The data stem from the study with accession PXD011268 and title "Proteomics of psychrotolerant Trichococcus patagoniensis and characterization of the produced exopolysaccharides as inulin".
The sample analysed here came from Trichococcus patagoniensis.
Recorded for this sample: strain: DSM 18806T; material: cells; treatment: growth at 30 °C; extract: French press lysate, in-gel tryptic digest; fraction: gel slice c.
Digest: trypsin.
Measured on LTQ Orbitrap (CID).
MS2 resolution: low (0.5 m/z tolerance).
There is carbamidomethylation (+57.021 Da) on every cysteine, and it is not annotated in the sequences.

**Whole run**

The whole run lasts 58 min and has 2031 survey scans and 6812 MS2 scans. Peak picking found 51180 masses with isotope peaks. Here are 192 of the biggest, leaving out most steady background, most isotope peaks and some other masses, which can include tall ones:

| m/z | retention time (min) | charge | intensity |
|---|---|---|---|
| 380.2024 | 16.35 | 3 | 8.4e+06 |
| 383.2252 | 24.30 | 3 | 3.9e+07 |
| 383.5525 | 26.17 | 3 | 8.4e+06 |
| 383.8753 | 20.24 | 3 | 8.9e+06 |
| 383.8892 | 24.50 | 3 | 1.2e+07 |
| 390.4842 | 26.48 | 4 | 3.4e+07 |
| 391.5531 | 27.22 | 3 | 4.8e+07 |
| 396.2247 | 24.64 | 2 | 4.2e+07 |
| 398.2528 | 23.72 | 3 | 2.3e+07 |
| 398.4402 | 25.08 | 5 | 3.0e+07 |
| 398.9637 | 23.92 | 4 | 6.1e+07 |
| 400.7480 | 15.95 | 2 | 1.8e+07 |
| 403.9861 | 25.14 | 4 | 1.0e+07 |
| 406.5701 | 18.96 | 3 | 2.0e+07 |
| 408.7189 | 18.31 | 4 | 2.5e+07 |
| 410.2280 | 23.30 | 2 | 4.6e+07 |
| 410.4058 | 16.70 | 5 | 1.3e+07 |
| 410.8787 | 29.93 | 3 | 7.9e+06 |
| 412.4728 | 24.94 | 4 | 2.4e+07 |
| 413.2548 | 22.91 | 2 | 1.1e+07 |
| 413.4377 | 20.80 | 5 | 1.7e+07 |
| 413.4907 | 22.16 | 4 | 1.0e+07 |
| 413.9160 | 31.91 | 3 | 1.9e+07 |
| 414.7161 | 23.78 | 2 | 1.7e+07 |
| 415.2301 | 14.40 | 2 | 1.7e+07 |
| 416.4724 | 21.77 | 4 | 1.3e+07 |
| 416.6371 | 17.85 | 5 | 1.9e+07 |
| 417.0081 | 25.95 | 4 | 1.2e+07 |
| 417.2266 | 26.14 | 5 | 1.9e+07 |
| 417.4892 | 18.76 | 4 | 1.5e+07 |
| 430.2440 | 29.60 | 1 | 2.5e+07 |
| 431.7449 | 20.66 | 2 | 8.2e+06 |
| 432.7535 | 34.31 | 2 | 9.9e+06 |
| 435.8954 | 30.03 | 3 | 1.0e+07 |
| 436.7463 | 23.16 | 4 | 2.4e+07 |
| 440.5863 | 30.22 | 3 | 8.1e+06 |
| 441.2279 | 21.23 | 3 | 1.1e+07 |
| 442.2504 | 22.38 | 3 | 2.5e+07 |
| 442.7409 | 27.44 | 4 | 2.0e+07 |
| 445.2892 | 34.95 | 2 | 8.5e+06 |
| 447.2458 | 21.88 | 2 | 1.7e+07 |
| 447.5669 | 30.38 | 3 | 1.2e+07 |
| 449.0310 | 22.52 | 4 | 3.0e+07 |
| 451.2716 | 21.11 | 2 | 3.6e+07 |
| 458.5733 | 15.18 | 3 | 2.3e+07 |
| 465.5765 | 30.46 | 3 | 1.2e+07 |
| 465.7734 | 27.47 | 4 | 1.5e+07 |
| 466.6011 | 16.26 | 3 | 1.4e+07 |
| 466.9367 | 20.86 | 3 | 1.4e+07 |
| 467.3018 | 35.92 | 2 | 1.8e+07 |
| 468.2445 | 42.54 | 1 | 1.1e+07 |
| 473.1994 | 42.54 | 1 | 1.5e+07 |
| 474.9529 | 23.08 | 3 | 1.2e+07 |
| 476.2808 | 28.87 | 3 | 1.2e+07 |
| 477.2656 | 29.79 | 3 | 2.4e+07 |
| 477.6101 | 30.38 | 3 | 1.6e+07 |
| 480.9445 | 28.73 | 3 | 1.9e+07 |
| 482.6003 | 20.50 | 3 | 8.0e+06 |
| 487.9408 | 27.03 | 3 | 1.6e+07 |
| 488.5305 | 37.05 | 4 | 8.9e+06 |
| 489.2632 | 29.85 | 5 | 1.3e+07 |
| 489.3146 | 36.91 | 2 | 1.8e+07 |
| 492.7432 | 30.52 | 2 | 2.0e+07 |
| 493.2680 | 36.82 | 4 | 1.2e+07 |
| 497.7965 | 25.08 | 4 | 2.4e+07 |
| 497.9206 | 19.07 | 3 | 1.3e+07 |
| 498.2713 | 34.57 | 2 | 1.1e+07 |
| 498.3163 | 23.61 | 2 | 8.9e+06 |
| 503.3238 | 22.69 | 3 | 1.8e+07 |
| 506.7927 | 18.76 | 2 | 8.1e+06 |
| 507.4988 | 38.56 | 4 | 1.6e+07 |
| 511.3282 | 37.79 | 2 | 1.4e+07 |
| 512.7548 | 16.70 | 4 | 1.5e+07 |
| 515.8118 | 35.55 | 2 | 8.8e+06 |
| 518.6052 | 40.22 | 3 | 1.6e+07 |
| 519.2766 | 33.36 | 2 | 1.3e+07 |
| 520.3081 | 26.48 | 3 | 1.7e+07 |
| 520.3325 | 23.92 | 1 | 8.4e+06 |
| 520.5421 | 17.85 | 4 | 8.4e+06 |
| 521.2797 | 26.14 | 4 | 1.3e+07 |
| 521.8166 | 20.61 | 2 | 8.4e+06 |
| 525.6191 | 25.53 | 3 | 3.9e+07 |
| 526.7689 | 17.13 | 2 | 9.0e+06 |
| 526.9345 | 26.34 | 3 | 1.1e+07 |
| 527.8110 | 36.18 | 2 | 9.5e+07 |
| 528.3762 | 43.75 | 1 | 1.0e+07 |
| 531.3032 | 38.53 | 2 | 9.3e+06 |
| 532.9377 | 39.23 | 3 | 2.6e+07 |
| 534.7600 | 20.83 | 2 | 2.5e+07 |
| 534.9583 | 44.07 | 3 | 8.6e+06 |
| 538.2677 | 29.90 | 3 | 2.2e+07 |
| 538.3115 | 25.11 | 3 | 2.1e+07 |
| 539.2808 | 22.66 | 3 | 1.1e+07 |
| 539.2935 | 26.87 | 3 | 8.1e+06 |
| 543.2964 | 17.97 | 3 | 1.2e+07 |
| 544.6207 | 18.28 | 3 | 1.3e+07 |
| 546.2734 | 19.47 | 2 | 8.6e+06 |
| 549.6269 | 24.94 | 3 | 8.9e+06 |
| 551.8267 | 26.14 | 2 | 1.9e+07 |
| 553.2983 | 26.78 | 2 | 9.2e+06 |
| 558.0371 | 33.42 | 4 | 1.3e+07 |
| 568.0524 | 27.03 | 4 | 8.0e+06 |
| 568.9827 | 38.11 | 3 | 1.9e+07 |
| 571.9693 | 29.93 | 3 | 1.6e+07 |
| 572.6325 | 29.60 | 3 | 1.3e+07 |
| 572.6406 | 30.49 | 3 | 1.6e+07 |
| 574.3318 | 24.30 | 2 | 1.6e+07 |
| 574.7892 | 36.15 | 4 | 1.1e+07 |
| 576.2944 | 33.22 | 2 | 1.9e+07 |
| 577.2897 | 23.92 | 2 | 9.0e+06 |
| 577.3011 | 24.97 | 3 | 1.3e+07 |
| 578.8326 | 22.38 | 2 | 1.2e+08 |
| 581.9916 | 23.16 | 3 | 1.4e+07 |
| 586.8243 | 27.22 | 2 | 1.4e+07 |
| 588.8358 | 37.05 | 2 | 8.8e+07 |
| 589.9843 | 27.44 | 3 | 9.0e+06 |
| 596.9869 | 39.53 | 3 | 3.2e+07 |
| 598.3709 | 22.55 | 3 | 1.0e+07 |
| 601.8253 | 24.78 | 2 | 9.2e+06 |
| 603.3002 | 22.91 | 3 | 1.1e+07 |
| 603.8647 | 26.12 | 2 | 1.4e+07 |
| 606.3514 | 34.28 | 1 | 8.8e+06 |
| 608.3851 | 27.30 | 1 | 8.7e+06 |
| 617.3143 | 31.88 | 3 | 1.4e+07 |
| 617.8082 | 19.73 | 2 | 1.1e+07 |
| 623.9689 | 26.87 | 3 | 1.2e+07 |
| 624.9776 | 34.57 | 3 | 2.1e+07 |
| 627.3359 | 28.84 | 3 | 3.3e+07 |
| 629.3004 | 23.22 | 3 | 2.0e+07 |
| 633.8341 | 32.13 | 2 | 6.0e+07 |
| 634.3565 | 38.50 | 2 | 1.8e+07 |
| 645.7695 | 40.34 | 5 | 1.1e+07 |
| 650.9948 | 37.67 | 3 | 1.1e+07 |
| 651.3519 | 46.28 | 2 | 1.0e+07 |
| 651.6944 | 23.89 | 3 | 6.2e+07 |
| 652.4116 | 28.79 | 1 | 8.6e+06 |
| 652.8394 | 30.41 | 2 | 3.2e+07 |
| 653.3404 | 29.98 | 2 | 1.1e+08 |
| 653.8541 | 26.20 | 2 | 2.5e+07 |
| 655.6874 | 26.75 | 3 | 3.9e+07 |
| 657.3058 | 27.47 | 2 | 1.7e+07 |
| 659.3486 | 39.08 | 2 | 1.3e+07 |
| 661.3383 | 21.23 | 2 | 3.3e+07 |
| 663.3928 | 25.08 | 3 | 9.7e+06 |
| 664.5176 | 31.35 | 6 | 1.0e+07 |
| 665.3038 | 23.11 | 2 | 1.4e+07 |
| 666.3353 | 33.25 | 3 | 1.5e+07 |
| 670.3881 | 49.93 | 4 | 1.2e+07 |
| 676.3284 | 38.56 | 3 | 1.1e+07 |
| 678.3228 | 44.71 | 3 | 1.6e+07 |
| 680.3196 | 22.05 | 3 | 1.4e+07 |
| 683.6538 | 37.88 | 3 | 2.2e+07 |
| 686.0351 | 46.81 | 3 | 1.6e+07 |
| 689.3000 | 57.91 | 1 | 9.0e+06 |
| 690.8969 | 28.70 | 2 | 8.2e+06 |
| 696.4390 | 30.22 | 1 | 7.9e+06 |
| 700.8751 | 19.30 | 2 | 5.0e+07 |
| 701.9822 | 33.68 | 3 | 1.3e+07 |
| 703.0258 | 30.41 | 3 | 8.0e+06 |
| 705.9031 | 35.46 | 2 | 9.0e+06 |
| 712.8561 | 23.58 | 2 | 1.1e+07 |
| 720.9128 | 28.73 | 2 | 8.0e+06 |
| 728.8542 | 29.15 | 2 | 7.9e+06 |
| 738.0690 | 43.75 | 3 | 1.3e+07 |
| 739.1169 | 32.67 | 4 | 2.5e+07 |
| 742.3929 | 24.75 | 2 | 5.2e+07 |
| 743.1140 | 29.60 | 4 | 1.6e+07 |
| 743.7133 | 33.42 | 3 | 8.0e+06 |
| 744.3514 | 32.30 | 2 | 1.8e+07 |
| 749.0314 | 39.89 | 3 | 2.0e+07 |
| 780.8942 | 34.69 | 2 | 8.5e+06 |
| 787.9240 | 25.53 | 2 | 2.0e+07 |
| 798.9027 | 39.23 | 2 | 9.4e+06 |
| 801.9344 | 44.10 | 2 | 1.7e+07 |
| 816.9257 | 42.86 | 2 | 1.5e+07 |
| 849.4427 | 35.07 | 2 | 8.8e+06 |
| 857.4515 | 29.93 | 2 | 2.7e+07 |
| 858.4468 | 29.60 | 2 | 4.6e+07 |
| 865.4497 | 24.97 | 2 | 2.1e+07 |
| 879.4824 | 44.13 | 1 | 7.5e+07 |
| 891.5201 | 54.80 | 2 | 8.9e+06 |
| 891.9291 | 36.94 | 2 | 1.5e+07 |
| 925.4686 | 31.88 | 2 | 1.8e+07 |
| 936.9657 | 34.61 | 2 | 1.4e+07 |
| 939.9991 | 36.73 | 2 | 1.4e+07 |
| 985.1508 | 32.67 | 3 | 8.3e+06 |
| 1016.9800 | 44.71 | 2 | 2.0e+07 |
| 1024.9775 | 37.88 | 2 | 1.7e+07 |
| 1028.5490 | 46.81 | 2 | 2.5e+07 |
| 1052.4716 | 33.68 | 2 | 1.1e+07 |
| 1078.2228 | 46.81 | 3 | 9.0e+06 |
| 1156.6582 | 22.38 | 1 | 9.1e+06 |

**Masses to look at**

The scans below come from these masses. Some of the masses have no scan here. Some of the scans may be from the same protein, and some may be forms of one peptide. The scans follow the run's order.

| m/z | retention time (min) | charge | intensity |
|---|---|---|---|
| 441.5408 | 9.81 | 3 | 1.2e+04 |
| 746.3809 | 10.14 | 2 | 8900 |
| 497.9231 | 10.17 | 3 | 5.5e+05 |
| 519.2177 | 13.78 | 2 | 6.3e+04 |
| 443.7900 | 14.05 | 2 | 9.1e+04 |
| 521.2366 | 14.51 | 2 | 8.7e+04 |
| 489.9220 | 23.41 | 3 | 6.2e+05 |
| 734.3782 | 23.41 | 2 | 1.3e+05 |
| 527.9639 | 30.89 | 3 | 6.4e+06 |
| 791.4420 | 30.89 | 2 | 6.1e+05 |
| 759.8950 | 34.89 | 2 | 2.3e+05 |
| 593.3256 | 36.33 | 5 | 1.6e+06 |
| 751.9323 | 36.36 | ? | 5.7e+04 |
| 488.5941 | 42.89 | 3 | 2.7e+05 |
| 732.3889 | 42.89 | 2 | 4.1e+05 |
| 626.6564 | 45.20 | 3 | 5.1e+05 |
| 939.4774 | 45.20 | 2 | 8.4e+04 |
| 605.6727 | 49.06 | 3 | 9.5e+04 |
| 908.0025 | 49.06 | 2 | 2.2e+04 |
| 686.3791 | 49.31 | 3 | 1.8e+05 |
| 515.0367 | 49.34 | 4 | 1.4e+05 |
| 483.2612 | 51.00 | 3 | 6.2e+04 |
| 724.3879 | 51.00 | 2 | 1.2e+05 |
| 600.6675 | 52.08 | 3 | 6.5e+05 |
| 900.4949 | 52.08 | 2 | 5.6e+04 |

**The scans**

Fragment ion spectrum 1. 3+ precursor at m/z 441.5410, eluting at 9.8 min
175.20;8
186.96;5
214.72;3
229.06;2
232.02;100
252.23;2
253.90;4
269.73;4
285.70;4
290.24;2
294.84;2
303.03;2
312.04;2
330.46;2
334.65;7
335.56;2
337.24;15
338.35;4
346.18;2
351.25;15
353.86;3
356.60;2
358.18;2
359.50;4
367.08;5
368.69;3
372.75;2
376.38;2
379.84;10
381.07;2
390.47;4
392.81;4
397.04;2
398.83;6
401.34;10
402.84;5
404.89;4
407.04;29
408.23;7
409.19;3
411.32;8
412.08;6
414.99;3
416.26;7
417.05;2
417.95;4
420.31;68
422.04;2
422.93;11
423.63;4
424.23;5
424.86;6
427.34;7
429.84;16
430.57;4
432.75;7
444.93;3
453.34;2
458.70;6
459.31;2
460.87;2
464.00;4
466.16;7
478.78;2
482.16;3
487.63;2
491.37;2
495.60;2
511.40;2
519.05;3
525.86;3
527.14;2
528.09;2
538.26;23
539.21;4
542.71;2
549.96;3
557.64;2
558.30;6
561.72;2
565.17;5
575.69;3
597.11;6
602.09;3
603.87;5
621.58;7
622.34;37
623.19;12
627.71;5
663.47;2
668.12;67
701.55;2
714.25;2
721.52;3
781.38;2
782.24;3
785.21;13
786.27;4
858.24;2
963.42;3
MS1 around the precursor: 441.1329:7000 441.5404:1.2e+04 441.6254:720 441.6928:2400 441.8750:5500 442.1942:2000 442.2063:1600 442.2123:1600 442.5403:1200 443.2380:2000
Candidates: {"LRHMYGM[+15.9949]NER": "very high"}
Protein: Small ribosomal subunit protein uS4 (rpsD, A0A2T5IR70)
Annotation: y1 (175.20) | b5(2+) (351.25) | b6(2+) (379.84) | b3 (407.04) | b3 13C (408.23) | b4 (538.26) | b4 13C (539.21) | y4 (565.17) | y5 (622.34) | y5 13C (623.19) | y6 (785.21) | y6 13C (786.27)

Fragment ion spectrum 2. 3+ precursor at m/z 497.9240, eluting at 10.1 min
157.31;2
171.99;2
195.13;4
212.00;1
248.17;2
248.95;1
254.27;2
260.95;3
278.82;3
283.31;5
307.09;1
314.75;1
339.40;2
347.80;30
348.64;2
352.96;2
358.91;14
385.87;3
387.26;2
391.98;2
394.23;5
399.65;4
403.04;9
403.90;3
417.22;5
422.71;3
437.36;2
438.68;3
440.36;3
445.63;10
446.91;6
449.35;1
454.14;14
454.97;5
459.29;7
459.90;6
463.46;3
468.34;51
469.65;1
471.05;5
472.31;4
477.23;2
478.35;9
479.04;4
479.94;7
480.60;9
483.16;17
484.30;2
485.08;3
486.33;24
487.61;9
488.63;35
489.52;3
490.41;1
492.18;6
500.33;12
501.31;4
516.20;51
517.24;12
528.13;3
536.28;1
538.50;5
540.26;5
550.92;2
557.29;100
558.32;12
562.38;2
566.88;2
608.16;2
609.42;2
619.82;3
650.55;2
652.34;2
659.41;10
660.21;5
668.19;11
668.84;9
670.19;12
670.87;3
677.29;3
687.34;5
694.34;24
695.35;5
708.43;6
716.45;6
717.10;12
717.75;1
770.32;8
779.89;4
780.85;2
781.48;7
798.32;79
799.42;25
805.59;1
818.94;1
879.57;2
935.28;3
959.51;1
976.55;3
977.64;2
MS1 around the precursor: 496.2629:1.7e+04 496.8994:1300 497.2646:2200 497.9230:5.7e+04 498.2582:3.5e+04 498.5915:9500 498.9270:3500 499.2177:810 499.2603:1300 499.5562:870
Candidates: {"RPYVPGQHGPNNR": "very high"}
Protein: Small ribosomal subunit protein uS4 (rpsD, A0A2T5IR70)
Annotation: y6(2+) (347.80) | b7(2+) (399.65) | y3 (403.04) | y3 13C (403.90) | b3 (417.22) | b8(2+) (468.34) | y4-NH3 (483.16) | y4-NH3 13C (484.30) | b9-H2O(2+) (487.61) | y9(2+) (488.63) | y4 (500.33) | y4 13C (501.31) | b4 (516.20) | b4 13C (517.24) | y5 (557.29) | y5 13C (558.32) | y11(2+) (619.82) | b12(2+) (659.41) | y12(2+) (668.19) | b6 (670.19) | y6 (694.34) | y6 13C (695.35) | b7 (798.32) | b7 13C (799.42) | b8 (935.28)

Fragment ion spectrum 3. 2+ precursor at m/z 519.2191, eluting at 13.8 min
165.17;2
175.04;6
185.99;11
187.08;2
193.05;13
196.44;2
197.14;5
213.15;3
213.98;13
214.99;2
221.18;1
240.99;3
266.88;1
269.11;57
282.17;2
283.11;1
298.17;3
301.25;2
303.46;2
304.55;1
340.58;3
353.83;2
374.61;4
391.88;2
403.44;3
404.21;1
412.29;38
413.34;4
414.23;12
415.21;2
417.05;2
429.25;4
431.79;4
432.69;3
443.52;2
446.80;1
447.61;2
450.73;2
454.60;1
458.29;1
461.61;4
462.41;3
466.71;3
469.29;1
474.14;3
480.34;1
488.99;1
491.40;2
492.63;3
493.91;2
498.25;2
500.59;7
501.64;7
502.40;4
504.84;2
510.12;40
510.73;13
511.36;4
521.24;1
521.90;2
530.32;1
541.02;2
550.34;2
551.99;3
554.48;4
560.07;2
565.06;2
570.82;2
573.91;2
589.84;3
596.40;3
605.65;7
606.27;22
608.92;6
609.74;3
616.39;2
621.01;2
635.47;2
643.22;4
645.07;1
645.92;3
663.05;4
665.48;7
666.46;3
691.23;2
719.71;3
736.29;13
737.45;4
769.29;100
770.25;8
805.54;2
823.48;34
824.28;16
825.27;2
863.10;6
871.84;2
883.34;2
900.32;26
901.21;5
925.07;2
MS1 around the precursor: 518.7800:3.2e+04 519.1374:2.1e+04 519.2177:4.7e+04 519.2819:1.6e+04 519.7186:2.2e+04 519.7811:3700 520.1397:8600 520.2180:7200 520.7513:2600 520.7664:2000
Candidates: {"HMYGMNER": "very high"}
Protein: Small ribosomal subunit protein uS4 (rpsD, A0A2T5IR70)
Annotation: y1 (175.04) | a2 (240.99) | b2 (269.11) | b3-H2O (414.23) | b3-H2O 13C (415.21) | parent-H2O(2+) (510.12) | y5 (606.27) | y6 (769.29) | y6 13C (770.25) | y7 (900.32) | y7 13C (901.21)

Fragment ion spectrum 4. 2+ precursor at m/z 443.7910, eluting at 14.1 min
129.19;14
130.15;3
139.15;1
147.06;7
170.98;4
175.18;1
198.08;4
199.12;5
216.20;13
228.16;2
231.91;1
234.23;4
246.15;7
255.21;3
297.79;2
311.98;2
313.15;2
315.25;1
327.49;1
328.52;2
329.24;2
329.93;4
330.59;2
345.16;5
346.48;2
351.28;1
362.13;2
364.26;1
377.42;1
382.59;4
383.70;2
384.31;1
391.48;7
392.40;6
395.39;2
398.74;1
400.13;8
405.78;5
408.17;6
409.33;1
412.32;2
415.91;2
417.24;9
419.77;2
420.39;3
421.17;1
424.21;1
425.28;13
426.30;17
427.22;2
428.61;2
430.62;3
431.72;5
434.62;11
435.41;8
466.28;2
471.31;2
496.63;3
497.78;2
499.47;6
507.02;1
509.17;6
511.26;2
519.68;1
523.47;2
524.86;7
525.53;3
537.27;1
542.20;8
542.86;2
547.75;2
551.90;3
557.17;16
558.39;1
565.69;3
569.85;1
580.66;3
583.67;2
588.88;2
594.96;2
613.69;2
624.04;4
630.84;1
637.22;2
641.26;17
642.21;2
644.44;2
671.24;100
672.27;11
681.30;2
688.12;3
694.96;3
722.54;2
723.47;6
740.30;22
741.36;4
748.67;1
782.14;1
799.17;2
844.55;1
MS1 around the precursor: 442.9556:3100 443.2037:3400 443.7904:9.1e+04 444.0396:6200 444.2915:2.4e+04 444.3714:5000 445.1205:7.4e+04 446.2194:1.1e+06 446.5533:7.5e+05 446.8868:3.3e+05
Candidates: {"SKNLVVVK": "very high"}
Protein: Small ribosomal subunit protein uS4 (rpsD, A0A2T5IR70)
Annotation: y1 (147.06) | b2-H2O (198.08) | b2-NH3 (199.12) | b2 (216.20) | y2 (246.15) | b3-H2O (311.98) | b3-NH3 (313.15) | b3 (329.93) | y3 (345.16) | y7(2+) (400.13) | b4-H2O (425.28) | b4-NH3 or y4-H2O (426.30) | parent-H2O(2+) (434.62) | b5 (542.20) | y5 (557.17) | b6 (641.26) | b6 13C (642.21) | y6 (671.24) | y6 13C (672.27) | b7 (740.30) | b7 13C (741.36)

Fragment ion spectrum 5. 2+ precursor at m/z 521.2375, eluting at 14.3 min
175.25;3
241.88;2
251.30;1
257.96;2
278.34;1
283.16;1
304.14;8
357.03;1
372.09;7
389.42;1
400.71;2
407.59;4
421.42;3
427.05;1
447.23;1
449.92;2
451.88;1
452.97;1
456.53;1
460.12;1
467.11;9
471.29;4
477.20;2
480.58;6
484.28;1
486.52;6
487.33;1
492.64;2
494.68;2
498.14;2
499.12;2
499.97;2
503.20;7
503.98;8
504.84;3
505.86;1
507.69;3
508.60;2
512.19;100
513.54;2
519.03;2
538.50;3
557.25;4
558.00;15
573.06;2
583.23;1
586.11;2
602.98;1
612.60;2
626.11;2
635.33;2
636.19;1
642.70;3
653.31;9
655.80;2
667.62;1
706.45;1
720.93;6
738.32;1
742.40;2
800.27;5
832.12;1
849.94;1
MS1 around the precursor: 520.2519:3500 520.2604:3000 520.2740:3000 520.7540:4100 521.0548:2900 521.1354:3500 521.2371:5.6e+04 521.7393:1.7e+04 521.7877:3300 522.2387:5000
Candidates: {"QLM[+15.9949]DAYER": "very high"}
Protein: UTP--glucose-1-phosphate uridylyltransferase (C8U37_106133, A0A2T5IMF1)
Annotation: y1 (175.25) | y2 (304.14) | b3-NH3 (372.09) | y3 (467.11) | parent-H2O(2+) (512.19) | b5-H2O (557.25) | b5-NH3 (558.00) | y5-H2O (635.33) | y5 (653.31) | y6 (800.27)

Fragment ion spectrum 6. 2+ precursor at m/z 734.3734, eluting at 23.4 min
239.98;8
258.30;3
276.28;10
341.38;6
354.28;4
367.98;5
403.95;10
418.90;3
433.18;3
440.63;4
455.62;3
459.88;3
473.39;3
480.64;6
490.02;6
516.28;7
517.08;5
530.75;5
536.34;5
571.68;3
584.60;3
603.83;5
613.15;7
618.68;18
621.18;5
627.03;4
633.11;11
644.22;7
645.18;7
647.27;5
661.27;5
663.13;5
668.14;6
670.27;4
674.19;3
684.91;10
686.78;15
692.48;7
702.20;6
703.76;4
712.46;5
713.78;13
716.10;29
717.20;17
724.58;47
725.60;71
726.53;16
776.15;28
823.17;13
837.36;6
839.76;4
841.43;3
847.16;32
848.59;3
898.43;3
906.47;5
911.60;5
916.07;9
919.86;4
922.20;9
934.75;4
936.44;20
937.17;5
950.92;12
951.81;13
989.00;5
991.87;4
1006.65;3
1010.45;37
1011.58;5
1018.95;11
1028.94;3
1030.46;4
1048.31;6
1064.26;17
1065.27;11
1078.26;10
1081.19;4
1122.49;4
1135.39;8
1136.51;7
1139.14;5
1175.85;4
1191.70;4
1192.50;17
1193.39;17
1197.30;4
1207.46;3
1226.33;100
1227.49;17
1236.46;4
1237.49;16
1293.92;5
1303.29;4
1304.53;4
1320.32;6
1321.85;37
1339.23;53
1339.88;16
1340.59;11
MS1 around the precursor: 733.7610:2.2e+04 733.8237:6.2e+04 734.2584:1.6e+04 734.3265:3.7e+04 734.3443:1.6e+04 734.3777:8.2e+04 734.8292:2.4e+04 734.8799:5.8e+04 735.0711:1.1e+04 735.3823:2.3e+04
Candidates: {"KLSEYAMQLQEK": "high"}
Protein: Small ribosomal subunit protein uS4 (rpsD, A0A2T5IR70)
Annotation: y3 (403.95) | b5 (621.18) | y5 (645.18) | b6-H2O (674.19) | parent-H2O(2+) (725.60) | y6 (776.15) | b7 (823.17) | y7 (847.16) | y8 (1010.45) | y8 13C (1011.58) | b9 (1064.26) | b9 13C (1065.27) | b10 (1192.50) | y10 (1226.33) | y10 13C (1227.49) | b11-NH3 (1304.53) | y11 (1339.23)

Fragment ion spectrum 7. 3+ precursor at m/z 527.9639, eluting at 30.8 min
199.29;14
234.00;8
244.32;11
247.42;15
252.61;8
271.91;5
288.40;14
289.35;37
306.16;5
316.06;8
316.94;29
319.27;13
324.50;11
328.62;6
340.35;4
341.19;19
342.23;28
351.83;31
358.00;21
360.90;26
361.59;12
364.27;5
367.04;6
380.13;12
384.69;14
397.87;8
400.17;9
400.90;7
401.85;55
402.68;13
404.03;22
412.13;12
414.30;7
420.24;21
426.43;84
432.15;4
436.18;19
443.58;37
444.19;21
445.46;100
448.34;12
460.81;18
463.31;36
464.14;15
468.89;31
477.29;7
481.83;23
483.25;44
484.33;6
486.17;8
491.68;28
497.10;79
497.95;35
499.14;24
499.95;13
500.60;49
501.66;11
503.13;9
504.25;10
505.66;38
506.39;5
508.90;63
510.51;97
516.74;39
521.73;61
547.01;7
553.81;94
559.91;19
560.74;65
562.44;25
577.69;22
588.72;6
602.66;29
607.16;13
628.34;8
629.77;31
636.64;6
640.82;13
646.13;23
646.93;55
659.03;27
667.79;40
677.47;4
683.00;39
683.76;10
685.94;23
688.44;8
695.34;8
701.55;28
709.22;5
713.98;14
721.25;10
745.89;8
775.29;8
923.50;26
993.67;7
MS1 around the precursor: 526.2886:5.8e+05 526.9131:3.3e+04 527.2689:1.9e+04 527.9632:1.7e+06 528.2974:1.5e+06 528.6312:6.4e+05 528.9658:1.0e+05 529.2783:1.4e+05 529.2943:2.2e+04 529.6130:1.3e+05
Candidates: {"QSYPLGLGHAVLQAK": "high"}
Protein: UTP--glucose-1-phosphate uridylyltransferase (C8U37_106133, A0A2T5IMF1)
Annotation: b7(2+) (380.13) | y8(2+) (412.13) | y9(2+) (468.89) | b9(2+) (477.29) | y10(2+) (497.10) | y11(2+) (553.81) | b11(2+) (562.44) | y12(2+) (602.66) | b6-H2O (628.34) | b6 (646.13) | b13(2+) (683.00) | y10 (993.67)

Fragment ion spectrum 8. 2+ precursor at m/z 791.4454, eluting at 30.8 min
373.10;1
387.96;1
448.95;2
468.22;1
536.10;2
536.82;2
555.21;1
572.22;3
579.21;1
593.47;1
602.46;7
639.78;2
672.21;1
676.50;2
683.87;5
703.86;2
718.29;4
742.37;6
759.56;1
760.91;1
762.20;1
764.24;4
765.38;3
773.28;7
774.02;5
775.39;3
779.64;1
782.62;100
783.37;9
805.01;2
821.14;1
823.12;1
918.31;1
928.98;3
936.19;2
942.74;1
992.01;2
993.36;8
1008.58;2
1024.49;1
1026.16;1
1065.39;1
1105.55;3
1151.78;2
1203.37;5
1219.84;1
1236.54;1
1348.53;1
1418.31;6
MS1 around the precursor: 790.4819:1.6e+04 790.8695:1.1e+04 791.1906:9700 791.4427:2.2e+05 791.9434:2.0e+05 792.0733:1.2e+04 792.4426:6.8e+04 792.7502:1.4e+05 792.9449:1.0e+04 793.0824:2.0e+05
Candidates: {"QSYPLGLGHAVLQAK": "very high"}
Protein: UTP--glucose-1-phosphate uridylyltransferase (C8U37_106133, A0A2T5IMF1)
Annotation: b5-NH3 (572.22) | y13(2+) (683.87) | parent-H2O(2+) (782.62) | parent-NH3(2+) (783.37) | y10 (993.36) | y12 (1203.37) | b14-NH3 (1418.31)

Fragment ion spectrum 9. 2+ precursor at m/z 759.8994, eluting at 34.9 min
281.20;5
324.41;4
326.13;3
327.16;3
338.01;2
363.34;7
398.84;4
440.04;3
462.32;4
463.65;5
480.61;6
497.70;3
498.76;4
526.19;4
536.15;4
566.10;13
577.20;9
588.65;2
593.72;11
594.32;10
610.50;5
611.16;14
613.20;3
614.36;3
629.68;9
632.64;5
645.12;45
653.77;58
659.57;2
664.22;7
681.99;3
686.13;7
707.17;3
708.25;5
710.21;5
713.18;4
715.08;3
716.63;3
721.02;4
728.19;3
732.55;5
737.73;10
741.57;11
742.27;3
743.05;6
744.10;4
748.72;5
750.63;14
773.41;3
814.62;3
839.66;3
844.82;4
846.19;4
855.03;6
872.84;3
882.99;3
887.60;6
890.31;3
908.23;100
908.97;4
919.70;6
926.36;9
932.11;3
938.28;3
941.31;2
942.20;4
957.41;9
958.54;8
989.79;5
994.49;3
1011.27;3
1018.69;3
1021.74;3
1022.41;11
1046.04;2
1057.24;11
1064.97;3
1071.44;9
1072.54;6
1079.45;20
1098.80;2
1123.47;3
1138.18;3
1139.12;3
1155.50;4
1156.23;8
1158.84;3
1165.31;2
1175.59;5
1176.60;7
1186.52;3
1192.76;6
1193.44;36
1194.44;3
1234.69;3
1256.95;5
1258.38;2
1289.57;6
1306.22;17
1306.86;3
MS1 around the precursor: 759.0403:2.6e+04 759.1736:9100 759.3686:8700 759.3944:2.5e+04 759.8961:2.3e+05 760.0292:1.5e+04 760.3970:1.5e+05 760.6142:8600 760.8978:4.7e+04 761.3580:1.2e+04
Candidates: {"VLINGNPFSDVSEK": "very high"}
Protein: Putative hemin import ATP-binding protein HrtA (C8U37_1077, A0A2T5ILH9)
Annotation: b3 (326.13) | y5 (577.20) | b6-NH3 (594.32) | b6 (611.16) | y12(2+) (653.77) | y6 (664.22) | b7 (708.25) | parent-H2O(2+) (750.63) | y8-H2O (890.31) | y8 (908.23) | y9 (1022.41) | b10 (1057.24) | y10 (1079.45) | y11 (1193.44) | y11 13C (1194.44)

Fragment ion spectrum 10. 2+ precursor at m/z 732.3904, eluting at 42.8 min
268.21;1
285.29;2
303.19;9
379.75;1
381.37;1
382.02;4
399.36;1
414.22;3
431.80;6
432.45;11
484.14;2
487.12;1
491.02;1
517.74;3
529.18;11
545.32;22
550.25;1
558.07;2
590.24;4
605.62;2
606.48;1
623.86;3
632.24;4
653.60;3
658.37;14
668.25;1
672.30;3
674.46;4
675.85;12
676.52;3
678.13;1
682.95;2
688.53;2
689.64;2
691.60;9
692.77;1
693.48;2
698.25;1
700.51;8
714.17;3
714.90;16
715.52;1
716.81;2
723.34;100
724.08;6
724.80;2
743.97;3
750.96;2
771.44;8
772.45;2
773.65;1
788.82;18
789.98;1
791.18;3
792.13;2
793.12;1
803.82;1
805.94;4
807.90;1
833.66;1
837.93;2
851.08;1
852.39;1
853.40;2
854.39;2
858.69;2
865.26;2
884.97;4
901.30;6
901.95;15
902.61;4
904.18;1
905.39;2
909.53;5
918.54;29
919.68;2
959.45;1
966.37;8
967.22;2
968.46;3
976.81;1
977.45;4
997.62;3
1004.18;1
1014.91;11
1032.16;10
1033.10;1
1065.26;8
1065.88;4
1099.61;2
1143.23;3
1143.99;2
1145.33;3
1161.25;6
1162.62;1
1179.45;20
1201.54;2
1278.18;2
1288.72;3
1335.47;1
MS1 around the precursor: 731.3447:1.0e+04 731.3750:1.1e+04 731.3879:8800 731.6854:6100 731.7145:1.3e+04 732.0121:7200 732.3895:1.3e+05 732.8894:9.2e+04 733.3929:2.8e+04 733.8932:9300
Candidates: {"QGVNFM[+15.9949]ILLEQR": "very high"}
Protein: Small ribosomal subunit protein uS4 (rpsD, A0A2T5IR70)
Annotation: y2 (303.19) | b4-NH3 (382.02) | y3-H2O (414.22) | y3 (432.45) | b5-NH3 (529.18) | y4 (545.32) | y5 (658.37) | parent-H2O(2+) (723.34) | y6 (771.44) | y6 13C (772.45) | y7 (918.54) | y7 13C (919.68) | y9 (1179.45)

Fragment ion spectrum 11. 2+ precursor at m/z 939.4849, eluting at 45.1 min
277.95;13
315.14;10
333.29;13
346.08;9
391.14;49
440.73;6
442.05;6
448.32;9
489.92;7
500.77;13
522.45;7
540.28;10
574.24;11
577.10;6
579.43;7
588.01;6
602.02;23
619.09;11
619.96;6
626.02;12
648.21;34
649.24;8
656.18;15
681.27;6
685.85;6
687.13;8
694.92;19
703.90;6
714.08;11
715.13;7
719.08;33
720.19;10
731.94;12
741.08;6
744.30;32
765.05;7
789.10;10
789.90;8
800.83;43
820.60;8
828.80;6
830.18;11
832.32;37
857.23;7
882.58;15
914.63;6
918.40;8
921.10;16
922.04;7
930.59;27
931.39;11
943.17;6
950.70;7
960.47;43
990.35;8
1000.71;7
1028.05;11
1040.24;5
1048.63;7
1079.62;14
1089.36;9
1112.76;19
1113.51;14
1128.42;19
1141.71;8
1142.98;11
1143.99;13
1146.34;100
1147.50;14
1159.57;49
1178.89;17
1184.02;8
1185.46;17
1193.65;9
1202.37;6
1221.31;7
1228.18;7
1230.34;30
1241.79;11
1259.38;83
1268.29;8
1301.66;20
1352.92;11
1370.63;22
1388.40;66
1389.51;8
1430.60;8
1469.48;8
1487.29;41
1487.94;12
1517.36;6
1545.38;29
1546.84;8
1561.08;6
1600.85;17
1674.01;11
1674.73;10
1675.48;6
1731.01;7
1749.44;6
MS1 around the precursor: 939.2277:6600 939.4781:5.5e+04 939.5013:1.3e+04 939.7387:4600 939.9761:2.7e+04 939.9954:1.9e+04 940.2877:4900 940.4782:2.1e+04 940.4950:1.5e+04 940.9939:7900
Candidates: {"NYLVELGEKLAAEDEGK": "very high"}
Protein: UTP--glucose-1-phosphate uridylyltransferase (C8U37_106133, A0A2T5IMF1)
Annotation: b2 (277.95) | b3 (391.14) | y5 (577.10) | b5-NH3 (602.02) | b5 (619.09) | y6 (648.21) | y6 13C (649.24) | y13(2+) (694.92) | b6-H2O (714.08) | y7 (719.08) | y7 13C (720.19) | y14(2+) (744.30) | b7 (789.10) | y15(2+) (800.83) | y8 (832.32) | y16(2+) (882.58) | b8 (918.40) | parent-H2O(2+) (930.59) | y9 (960.47) | y10 (1089.36) | y11-H2O (1128.42) | y11 (1146.34) | y11 13C (1147.50) | b10 (1159.57) | b11 (1230.34) | y12 (1259.38) | b12 (1301.66) | y13-H2O (1370.63) | y13 (1388.40) | y13 13C (1389.51) | b13 (1430.60) | y14-H2O (1469.48) | y14 (1487.29) | y15 (1600.85) | b15 (1674.73)

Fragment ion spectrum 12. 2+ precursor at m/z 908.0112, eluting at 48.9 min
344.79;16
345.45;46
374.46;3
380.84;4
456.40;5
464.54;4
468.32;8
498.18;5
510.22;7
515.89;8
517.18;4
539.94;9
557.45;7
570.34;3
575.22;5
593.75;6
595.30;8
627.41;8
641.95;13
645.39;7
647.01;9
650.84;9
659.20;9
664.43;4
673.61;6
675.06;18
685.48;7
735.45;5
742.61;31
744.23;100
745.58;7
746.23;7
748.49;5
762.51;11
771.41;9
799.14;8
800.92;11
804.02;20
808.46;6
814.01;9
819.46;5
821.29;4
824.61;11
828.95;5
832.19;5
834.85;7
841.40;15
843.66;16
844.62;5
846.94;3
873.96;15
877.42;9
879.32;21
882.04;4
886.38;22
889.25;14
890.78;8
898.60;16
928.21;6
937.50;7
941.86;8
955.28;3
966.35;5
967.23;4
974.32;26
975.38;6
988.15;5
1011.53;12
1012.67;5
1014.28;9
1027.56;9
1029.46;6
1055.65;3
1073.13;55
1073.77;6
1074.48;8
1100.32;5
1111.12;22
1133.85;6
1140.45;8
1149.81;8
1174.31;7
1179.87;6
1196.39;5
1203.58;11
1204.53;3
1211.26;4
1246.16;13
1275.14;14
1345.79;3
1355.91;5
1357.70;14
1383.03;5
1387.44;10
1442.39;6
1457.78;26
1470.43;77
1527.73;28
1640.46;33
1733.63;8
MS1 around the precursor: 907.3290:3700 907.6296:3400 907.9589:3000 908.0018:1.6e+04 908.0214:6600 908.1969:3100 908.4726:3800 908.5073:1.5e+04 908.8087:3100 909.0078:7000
Candidates: {"VDIPSYEVAVGQVIGLR": "very high"}
Protein: Small ribosomal subunit protein uS4 (rpsD, A0A2T5IR70)
Annotation: y3 (345.45) | b6 (675.06) | y6 (685.48) | y7 (742.61) | y14(2+) (744.23) | y15(2+) (800.92) | b7 (804.02) | y8 (841.40) | b9 (974.32) | b9 13C (975.38) | y10 (1011.53) | y10 13C (1012.67) | b10 (1073.13) | y11 (1140.45) | b13 (1357.70) | b14 (1470.43) | b15 (1527.73) | b16 (1640.46)

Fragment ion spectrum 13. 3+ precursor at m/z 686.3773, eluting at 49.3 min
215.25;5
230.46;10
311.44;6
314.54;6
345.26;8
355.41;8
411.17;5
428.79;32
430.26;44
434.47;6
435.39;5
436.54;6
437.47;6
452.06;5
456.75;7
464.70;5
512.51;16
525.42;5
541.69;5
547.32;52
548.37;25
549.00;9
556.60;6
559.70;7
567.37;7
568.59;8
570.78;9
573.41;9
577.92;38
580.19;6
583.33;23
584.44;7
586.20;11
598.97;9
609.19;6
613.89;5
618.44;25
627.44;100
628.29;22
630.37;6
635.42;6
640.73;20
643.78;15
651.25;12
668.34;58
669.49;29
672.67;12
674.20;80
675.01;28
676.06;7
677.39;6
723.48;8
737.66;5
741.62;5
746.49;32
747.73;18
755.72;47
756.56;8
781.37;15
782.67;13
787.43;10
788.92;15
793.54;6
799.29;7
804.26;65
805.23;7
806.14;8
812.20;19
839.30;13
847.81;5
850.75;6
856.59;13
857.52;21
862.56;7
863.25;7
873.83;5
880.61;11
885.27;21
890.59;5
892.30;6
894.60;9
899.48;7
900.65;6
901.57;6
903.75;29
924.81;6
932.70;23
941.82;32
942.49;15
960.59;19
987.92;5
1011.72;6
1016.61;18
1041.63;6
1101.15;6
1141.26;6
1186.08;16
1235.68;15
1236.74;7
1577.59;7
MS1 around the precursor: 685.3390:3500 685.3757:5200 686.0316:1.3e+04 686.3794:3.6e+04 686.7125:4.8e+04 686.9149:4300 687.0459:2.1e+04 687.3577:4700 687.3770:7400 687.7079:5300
Candidates: {"EKGKNELLELVQETTGLR": "very high"}
Protein: UTP--glucose-1-phosphate uridylyltransferase (C8U37_106133, A0A2T5IMF1)
Annotation: y3 (345.26) | b8(2+) (456.75) | b9-H2O(2+) (512.51) | y5 (547.32) | y5 13C (548.37) | y10(2+) (573.41) | b10(2+) (577.92) | b11-H2O(2+) (618.44) | b11(2+) (627.44) | b6-H2O (668.34) | b6-H2O 13C (669.49) | b13(2+) (755.72) | b7-H2O (781.37) | y7-NH3 (787.43) | y7 (804.26) | y7 13C (805.23) | b8-H2O (894.60) | b17(2+) (941.82) | y9 (1016.61) | b9 (1041.63) | b11-H2O (1235.68) | b11-H2O 13C (1236.74)

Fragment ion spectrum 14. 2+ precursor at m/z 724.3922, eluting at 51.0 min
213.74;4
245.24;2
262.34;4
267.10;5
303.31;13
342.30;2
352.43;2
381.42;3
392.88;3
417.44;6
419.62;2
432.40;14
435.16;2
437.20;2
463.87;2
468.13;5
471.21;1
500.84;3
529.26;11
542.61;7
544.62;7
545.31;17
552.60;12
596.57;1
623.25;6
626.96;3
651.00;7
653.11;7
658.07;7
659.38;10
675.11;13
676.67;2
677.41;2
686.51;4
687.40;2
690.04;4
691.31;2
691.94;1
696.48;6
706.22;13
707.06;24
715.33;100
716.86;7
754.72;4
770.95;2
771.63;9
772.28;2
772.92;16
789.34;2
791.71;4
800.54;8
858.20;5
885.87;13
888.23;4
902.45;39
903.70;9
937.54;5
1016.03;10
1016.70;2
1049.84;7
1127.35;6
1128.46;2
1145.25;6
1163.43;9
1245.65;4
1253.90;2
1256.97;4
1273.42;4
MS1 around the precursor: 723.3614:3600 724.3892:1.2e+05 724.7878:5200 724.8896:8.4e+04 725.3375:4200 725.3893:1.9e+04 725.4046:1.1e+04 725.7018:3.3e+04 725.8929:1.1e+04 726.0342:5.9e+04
Against scan 10, the neutral mass is about 16.00 Da lighter. The peaks in common include that scan's y2, y3, y4 and y6. Shifted by that mass: that scan's y7 to 902.45.
Candidates: {"QGVNFMILLEQR": "very high"}
Protein: Small ribosomal subunit protein uS4 (rpsD, A0A2T5IR70)
Annotation: y2 (303.31) | b4-H2O (381.42) | y3 (432.40) | b5-NH3 (529.26) | y4 (545.31) | b6-H2O (659.38) | b6 (677.41) | parent-H2O(2+) (715.33) | y6-NH3 (754.72) | y6 (771.63) | y7 (902.45) | b8 (903.70) | b9 (1016.70) | y8 (1049.84)

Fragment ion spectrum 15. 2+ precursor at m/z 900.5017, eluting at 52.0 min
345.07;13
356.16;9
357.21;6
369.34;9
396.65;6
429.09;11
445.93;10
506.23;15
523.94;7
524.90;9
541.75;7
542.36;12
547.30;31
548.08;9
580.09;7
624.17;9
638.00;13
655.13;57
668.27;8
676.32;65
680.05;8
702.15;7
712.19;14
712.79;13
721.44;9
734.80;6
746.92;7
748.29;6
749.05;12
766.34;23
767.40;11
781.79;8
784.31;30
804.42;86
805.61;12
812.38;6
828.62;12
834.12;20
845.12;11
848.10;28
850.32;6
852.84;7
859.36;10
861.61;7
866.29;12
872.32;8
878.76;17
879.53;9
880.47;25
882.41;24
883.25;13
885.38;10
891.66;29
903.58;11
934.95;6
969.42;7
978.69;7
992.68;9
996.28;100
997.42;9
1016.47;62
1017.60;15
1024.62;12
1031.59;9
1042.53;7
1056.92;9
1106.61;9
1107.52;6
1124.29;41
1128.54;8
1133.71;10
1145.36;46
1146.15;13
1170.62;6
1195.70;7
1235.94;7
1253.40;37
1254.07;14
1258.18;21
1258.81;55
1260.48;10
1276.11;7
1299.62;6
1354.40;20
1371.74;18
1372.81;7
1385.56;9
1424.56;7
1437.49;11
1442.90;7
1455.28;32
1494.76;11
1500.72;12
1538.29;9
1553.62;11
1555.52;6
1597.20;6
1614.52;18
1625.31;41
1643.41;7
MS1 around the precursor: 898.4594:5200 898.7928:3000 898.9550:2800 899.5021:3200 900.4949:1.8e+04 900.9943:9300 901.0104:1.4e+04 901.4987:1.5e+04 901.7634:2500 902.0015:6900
Against scan 13, the neutral mass is about 257.12 Da lighter. The peaks in common include that scan's y3, y5, y7 and y9. Shifted by that mass: scan 13's b9 to 784.31 (b7 here).
Candidates: {"GKNELLELVQETTGLR": "very high"}
Protein: UTP--glucose-1-phosphate uridylyltransferase (C8U37_106133, A0A2T5IMF1)
Annotation: y3 (345.07) | b4 or y4-NH3 (429.09) | y4 (445.93) | b5-H2O (523.94) | b5-NH3 (524.90) | y5 (547.30) | b6-NH3 (638.00) | b6 (655.13) | y6 (676.32) | b7-H2O (766.34) | b7-H2O 13C (767.40) | b7 (784.31) | y7 (804.42) | y7 13C (805.61) | b9 (996.28) | b9 13C (997.42) | y9 (1016.47) | y9 13C (1017.60) | b10 (1124.29) | y10 (1145.36) | b11 (1253.40) | y11 (1258.81) | b12 (1354.40) | y12 (1371.74) | y12 13C (1372.81) | b13-H2O (1437.49) | y13 (1500.72) | y14 (1614.52)

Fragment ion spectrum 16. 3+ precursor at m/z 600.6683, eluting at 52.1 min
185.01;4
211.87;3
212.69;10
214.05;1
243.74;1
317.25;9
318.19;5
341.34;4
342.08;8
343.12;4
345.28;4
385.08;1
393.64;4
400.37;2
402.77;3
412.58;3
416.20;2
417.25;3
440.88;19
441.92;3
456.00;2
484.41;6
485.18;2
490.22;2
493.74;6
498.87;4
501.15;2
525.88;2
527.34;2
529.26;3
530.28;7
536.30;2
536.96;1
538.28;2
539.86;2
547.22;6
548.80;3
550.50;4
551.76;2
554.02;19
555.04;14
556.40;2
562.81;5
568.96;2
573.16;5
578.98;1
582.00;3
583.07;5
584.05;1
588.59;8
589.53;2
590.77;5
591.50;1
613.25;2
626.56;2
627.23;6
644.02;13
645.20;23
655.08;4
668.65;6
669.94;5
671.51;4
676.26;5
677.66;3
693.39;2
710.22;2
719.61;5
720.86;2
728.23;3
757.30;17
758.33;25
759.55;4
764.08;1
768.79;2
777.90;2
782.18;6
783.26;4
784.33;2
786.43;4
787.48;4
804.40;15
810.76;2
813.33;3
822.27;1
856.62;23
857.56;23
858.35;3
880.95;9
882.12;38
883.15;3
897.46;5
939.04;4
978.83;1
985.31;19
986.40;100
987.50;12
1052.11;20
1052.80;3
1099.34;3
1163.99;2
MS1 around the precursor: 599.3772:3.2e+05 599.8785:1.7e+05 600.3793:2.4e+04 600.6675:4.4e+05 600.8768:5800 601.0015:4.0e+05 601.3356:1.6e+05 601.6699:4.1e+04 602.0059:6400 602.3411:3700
The same neutral mass as scan 15, in a different charge state and at about the same time. Recurring here: scan 15's y3, y5, y6 and y7.
Candidates: {"GKNELLELVQETTGLR": "very high"}
Protein: UTP--glucose-1-phosphate uridylyltransferase (C8U37_106133, A0A2T5IMF1)
Annotation: y3 (345.28) | b9(2+) (498.87) | y5-H2O (529.26) | y5 (547.22) | b10-H2O(2+) (554.02) | y6 (676.26) | b14(2+) (757.30) | y7-H2O (786.43) | y7 (804.40) | b8 (897.46)

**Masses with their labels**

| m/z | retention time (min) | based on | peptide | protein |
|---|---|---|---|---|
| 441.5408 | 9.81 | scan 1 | LRHMYGM[+15.9949]NER | rpsD |
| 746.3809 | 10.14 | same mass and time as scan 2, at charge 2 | RPYVPGQHGPNNR | rpsD |
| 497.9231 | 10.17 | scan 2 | RPYVPGQHGPNNR | rpsD |
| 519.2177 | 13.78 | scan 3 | HMYGMNER | rpsD |
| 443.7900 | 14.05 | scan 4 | SKNLVVVK | rpsD |
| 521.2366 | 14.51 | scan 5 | QLM[+15.9949]DAYER | UTP--glucose-1-phosphate uridylyltransferase (A0A2T5IMF1) |
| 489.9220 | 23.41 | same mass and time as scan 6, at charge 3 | KLSEYAMQLQEK | rpsD |
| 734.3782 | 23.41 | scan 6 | KLSEYAMQLQEK | rpsD |
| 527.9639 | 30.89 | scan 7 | QSYPLGLGHAVLQAK | UTP--glucose-1-phosphate uridylyltransferase (A0A2T5IMF1) |
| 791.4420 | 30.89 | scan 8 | QSYPLGLGHAVLQAK | UTP--glucose-1-phosphate uridylyltransferase (A0A2T5IMF1) |
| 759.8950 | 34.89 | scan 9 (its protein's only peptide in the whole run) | VLINGNPFSDVSEK | Putative hemin import ATP-binding protein HrtA (A0A2T5ILH9) (rests on one peptide) |
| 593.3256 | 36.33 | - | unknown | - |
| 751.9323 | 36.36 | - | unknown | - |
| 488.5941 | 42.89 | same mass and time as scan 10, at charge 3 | QGVNFM[+15.9949]ILLEQR | rpsD |
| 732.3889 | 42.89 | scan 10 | QGVNFM[+15.9949]ILLEQR | rpsD |
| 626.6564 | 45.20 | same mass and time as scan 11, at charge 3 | NYLVELGEKLAAEDEGK | UTP--glucose-1-phosphate uridylyltransferase (A0A2T5IMF1) |
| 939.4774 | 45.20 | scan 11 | NYLVELGEKLAAEDEGK | UTP--glucose-1-phosphate uridylyltransferase (A0A2T5IMF1) |
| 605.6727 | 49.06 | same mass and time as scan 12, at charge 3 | VDIPSYEVAVGQVIGLR | rpsD |
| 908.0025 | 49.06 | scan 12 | VDIPSYEVAVGQVIGLR | rpsD |
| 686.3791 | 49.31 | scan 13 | EKGKNELLELVQETTGLR | UTP--glucose-1-phosphate uridylyltransferase (A0A2T5IMF1) |
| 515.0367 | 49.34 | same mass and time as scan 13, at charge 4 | EKGKNELLELVQETTGLR | UTP--glucose-1-phosphate uridylyltransferase (A0A2T5IMF1) |
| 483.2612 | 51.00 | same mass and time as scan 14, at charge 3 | QGVNFMILLEQR | rpsD |
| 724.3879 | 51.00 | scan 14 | QGVNFMILLEQR | rpsD |
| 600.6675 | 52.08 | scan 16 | GKNELLELVQETTGLR | UTP--glucose-1-phosphate uridylyltransferase (A0A2T5IMF1) |
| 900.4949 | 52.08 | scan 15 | GKNELLELVQETTGLR | UTP--glucose-1-phosphate uridylyltransferase (A0A2T5IMF1) |

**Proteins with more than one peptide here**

- Scans 1, 2, 3, 4, 6, 10, 12 and 14: 7 peptides of Small ribosomal subunit protein uS4 (rpsD, A0A2T5IR70). These scans cover residues 29-41, 43-54, 57-66, 83-94, 127-143 and 146-153 of its 203 residues.
- Scans 5, 7, 8, 11, 13, 15 and 16: 5 peptides of UTP--glucose-1-phosphate uridylyltransferase (C8U37_106133, A0A2T5IMF1). These scans cover residues 80-97, 103-117, 143-150 and 281-297 of its 297 residues.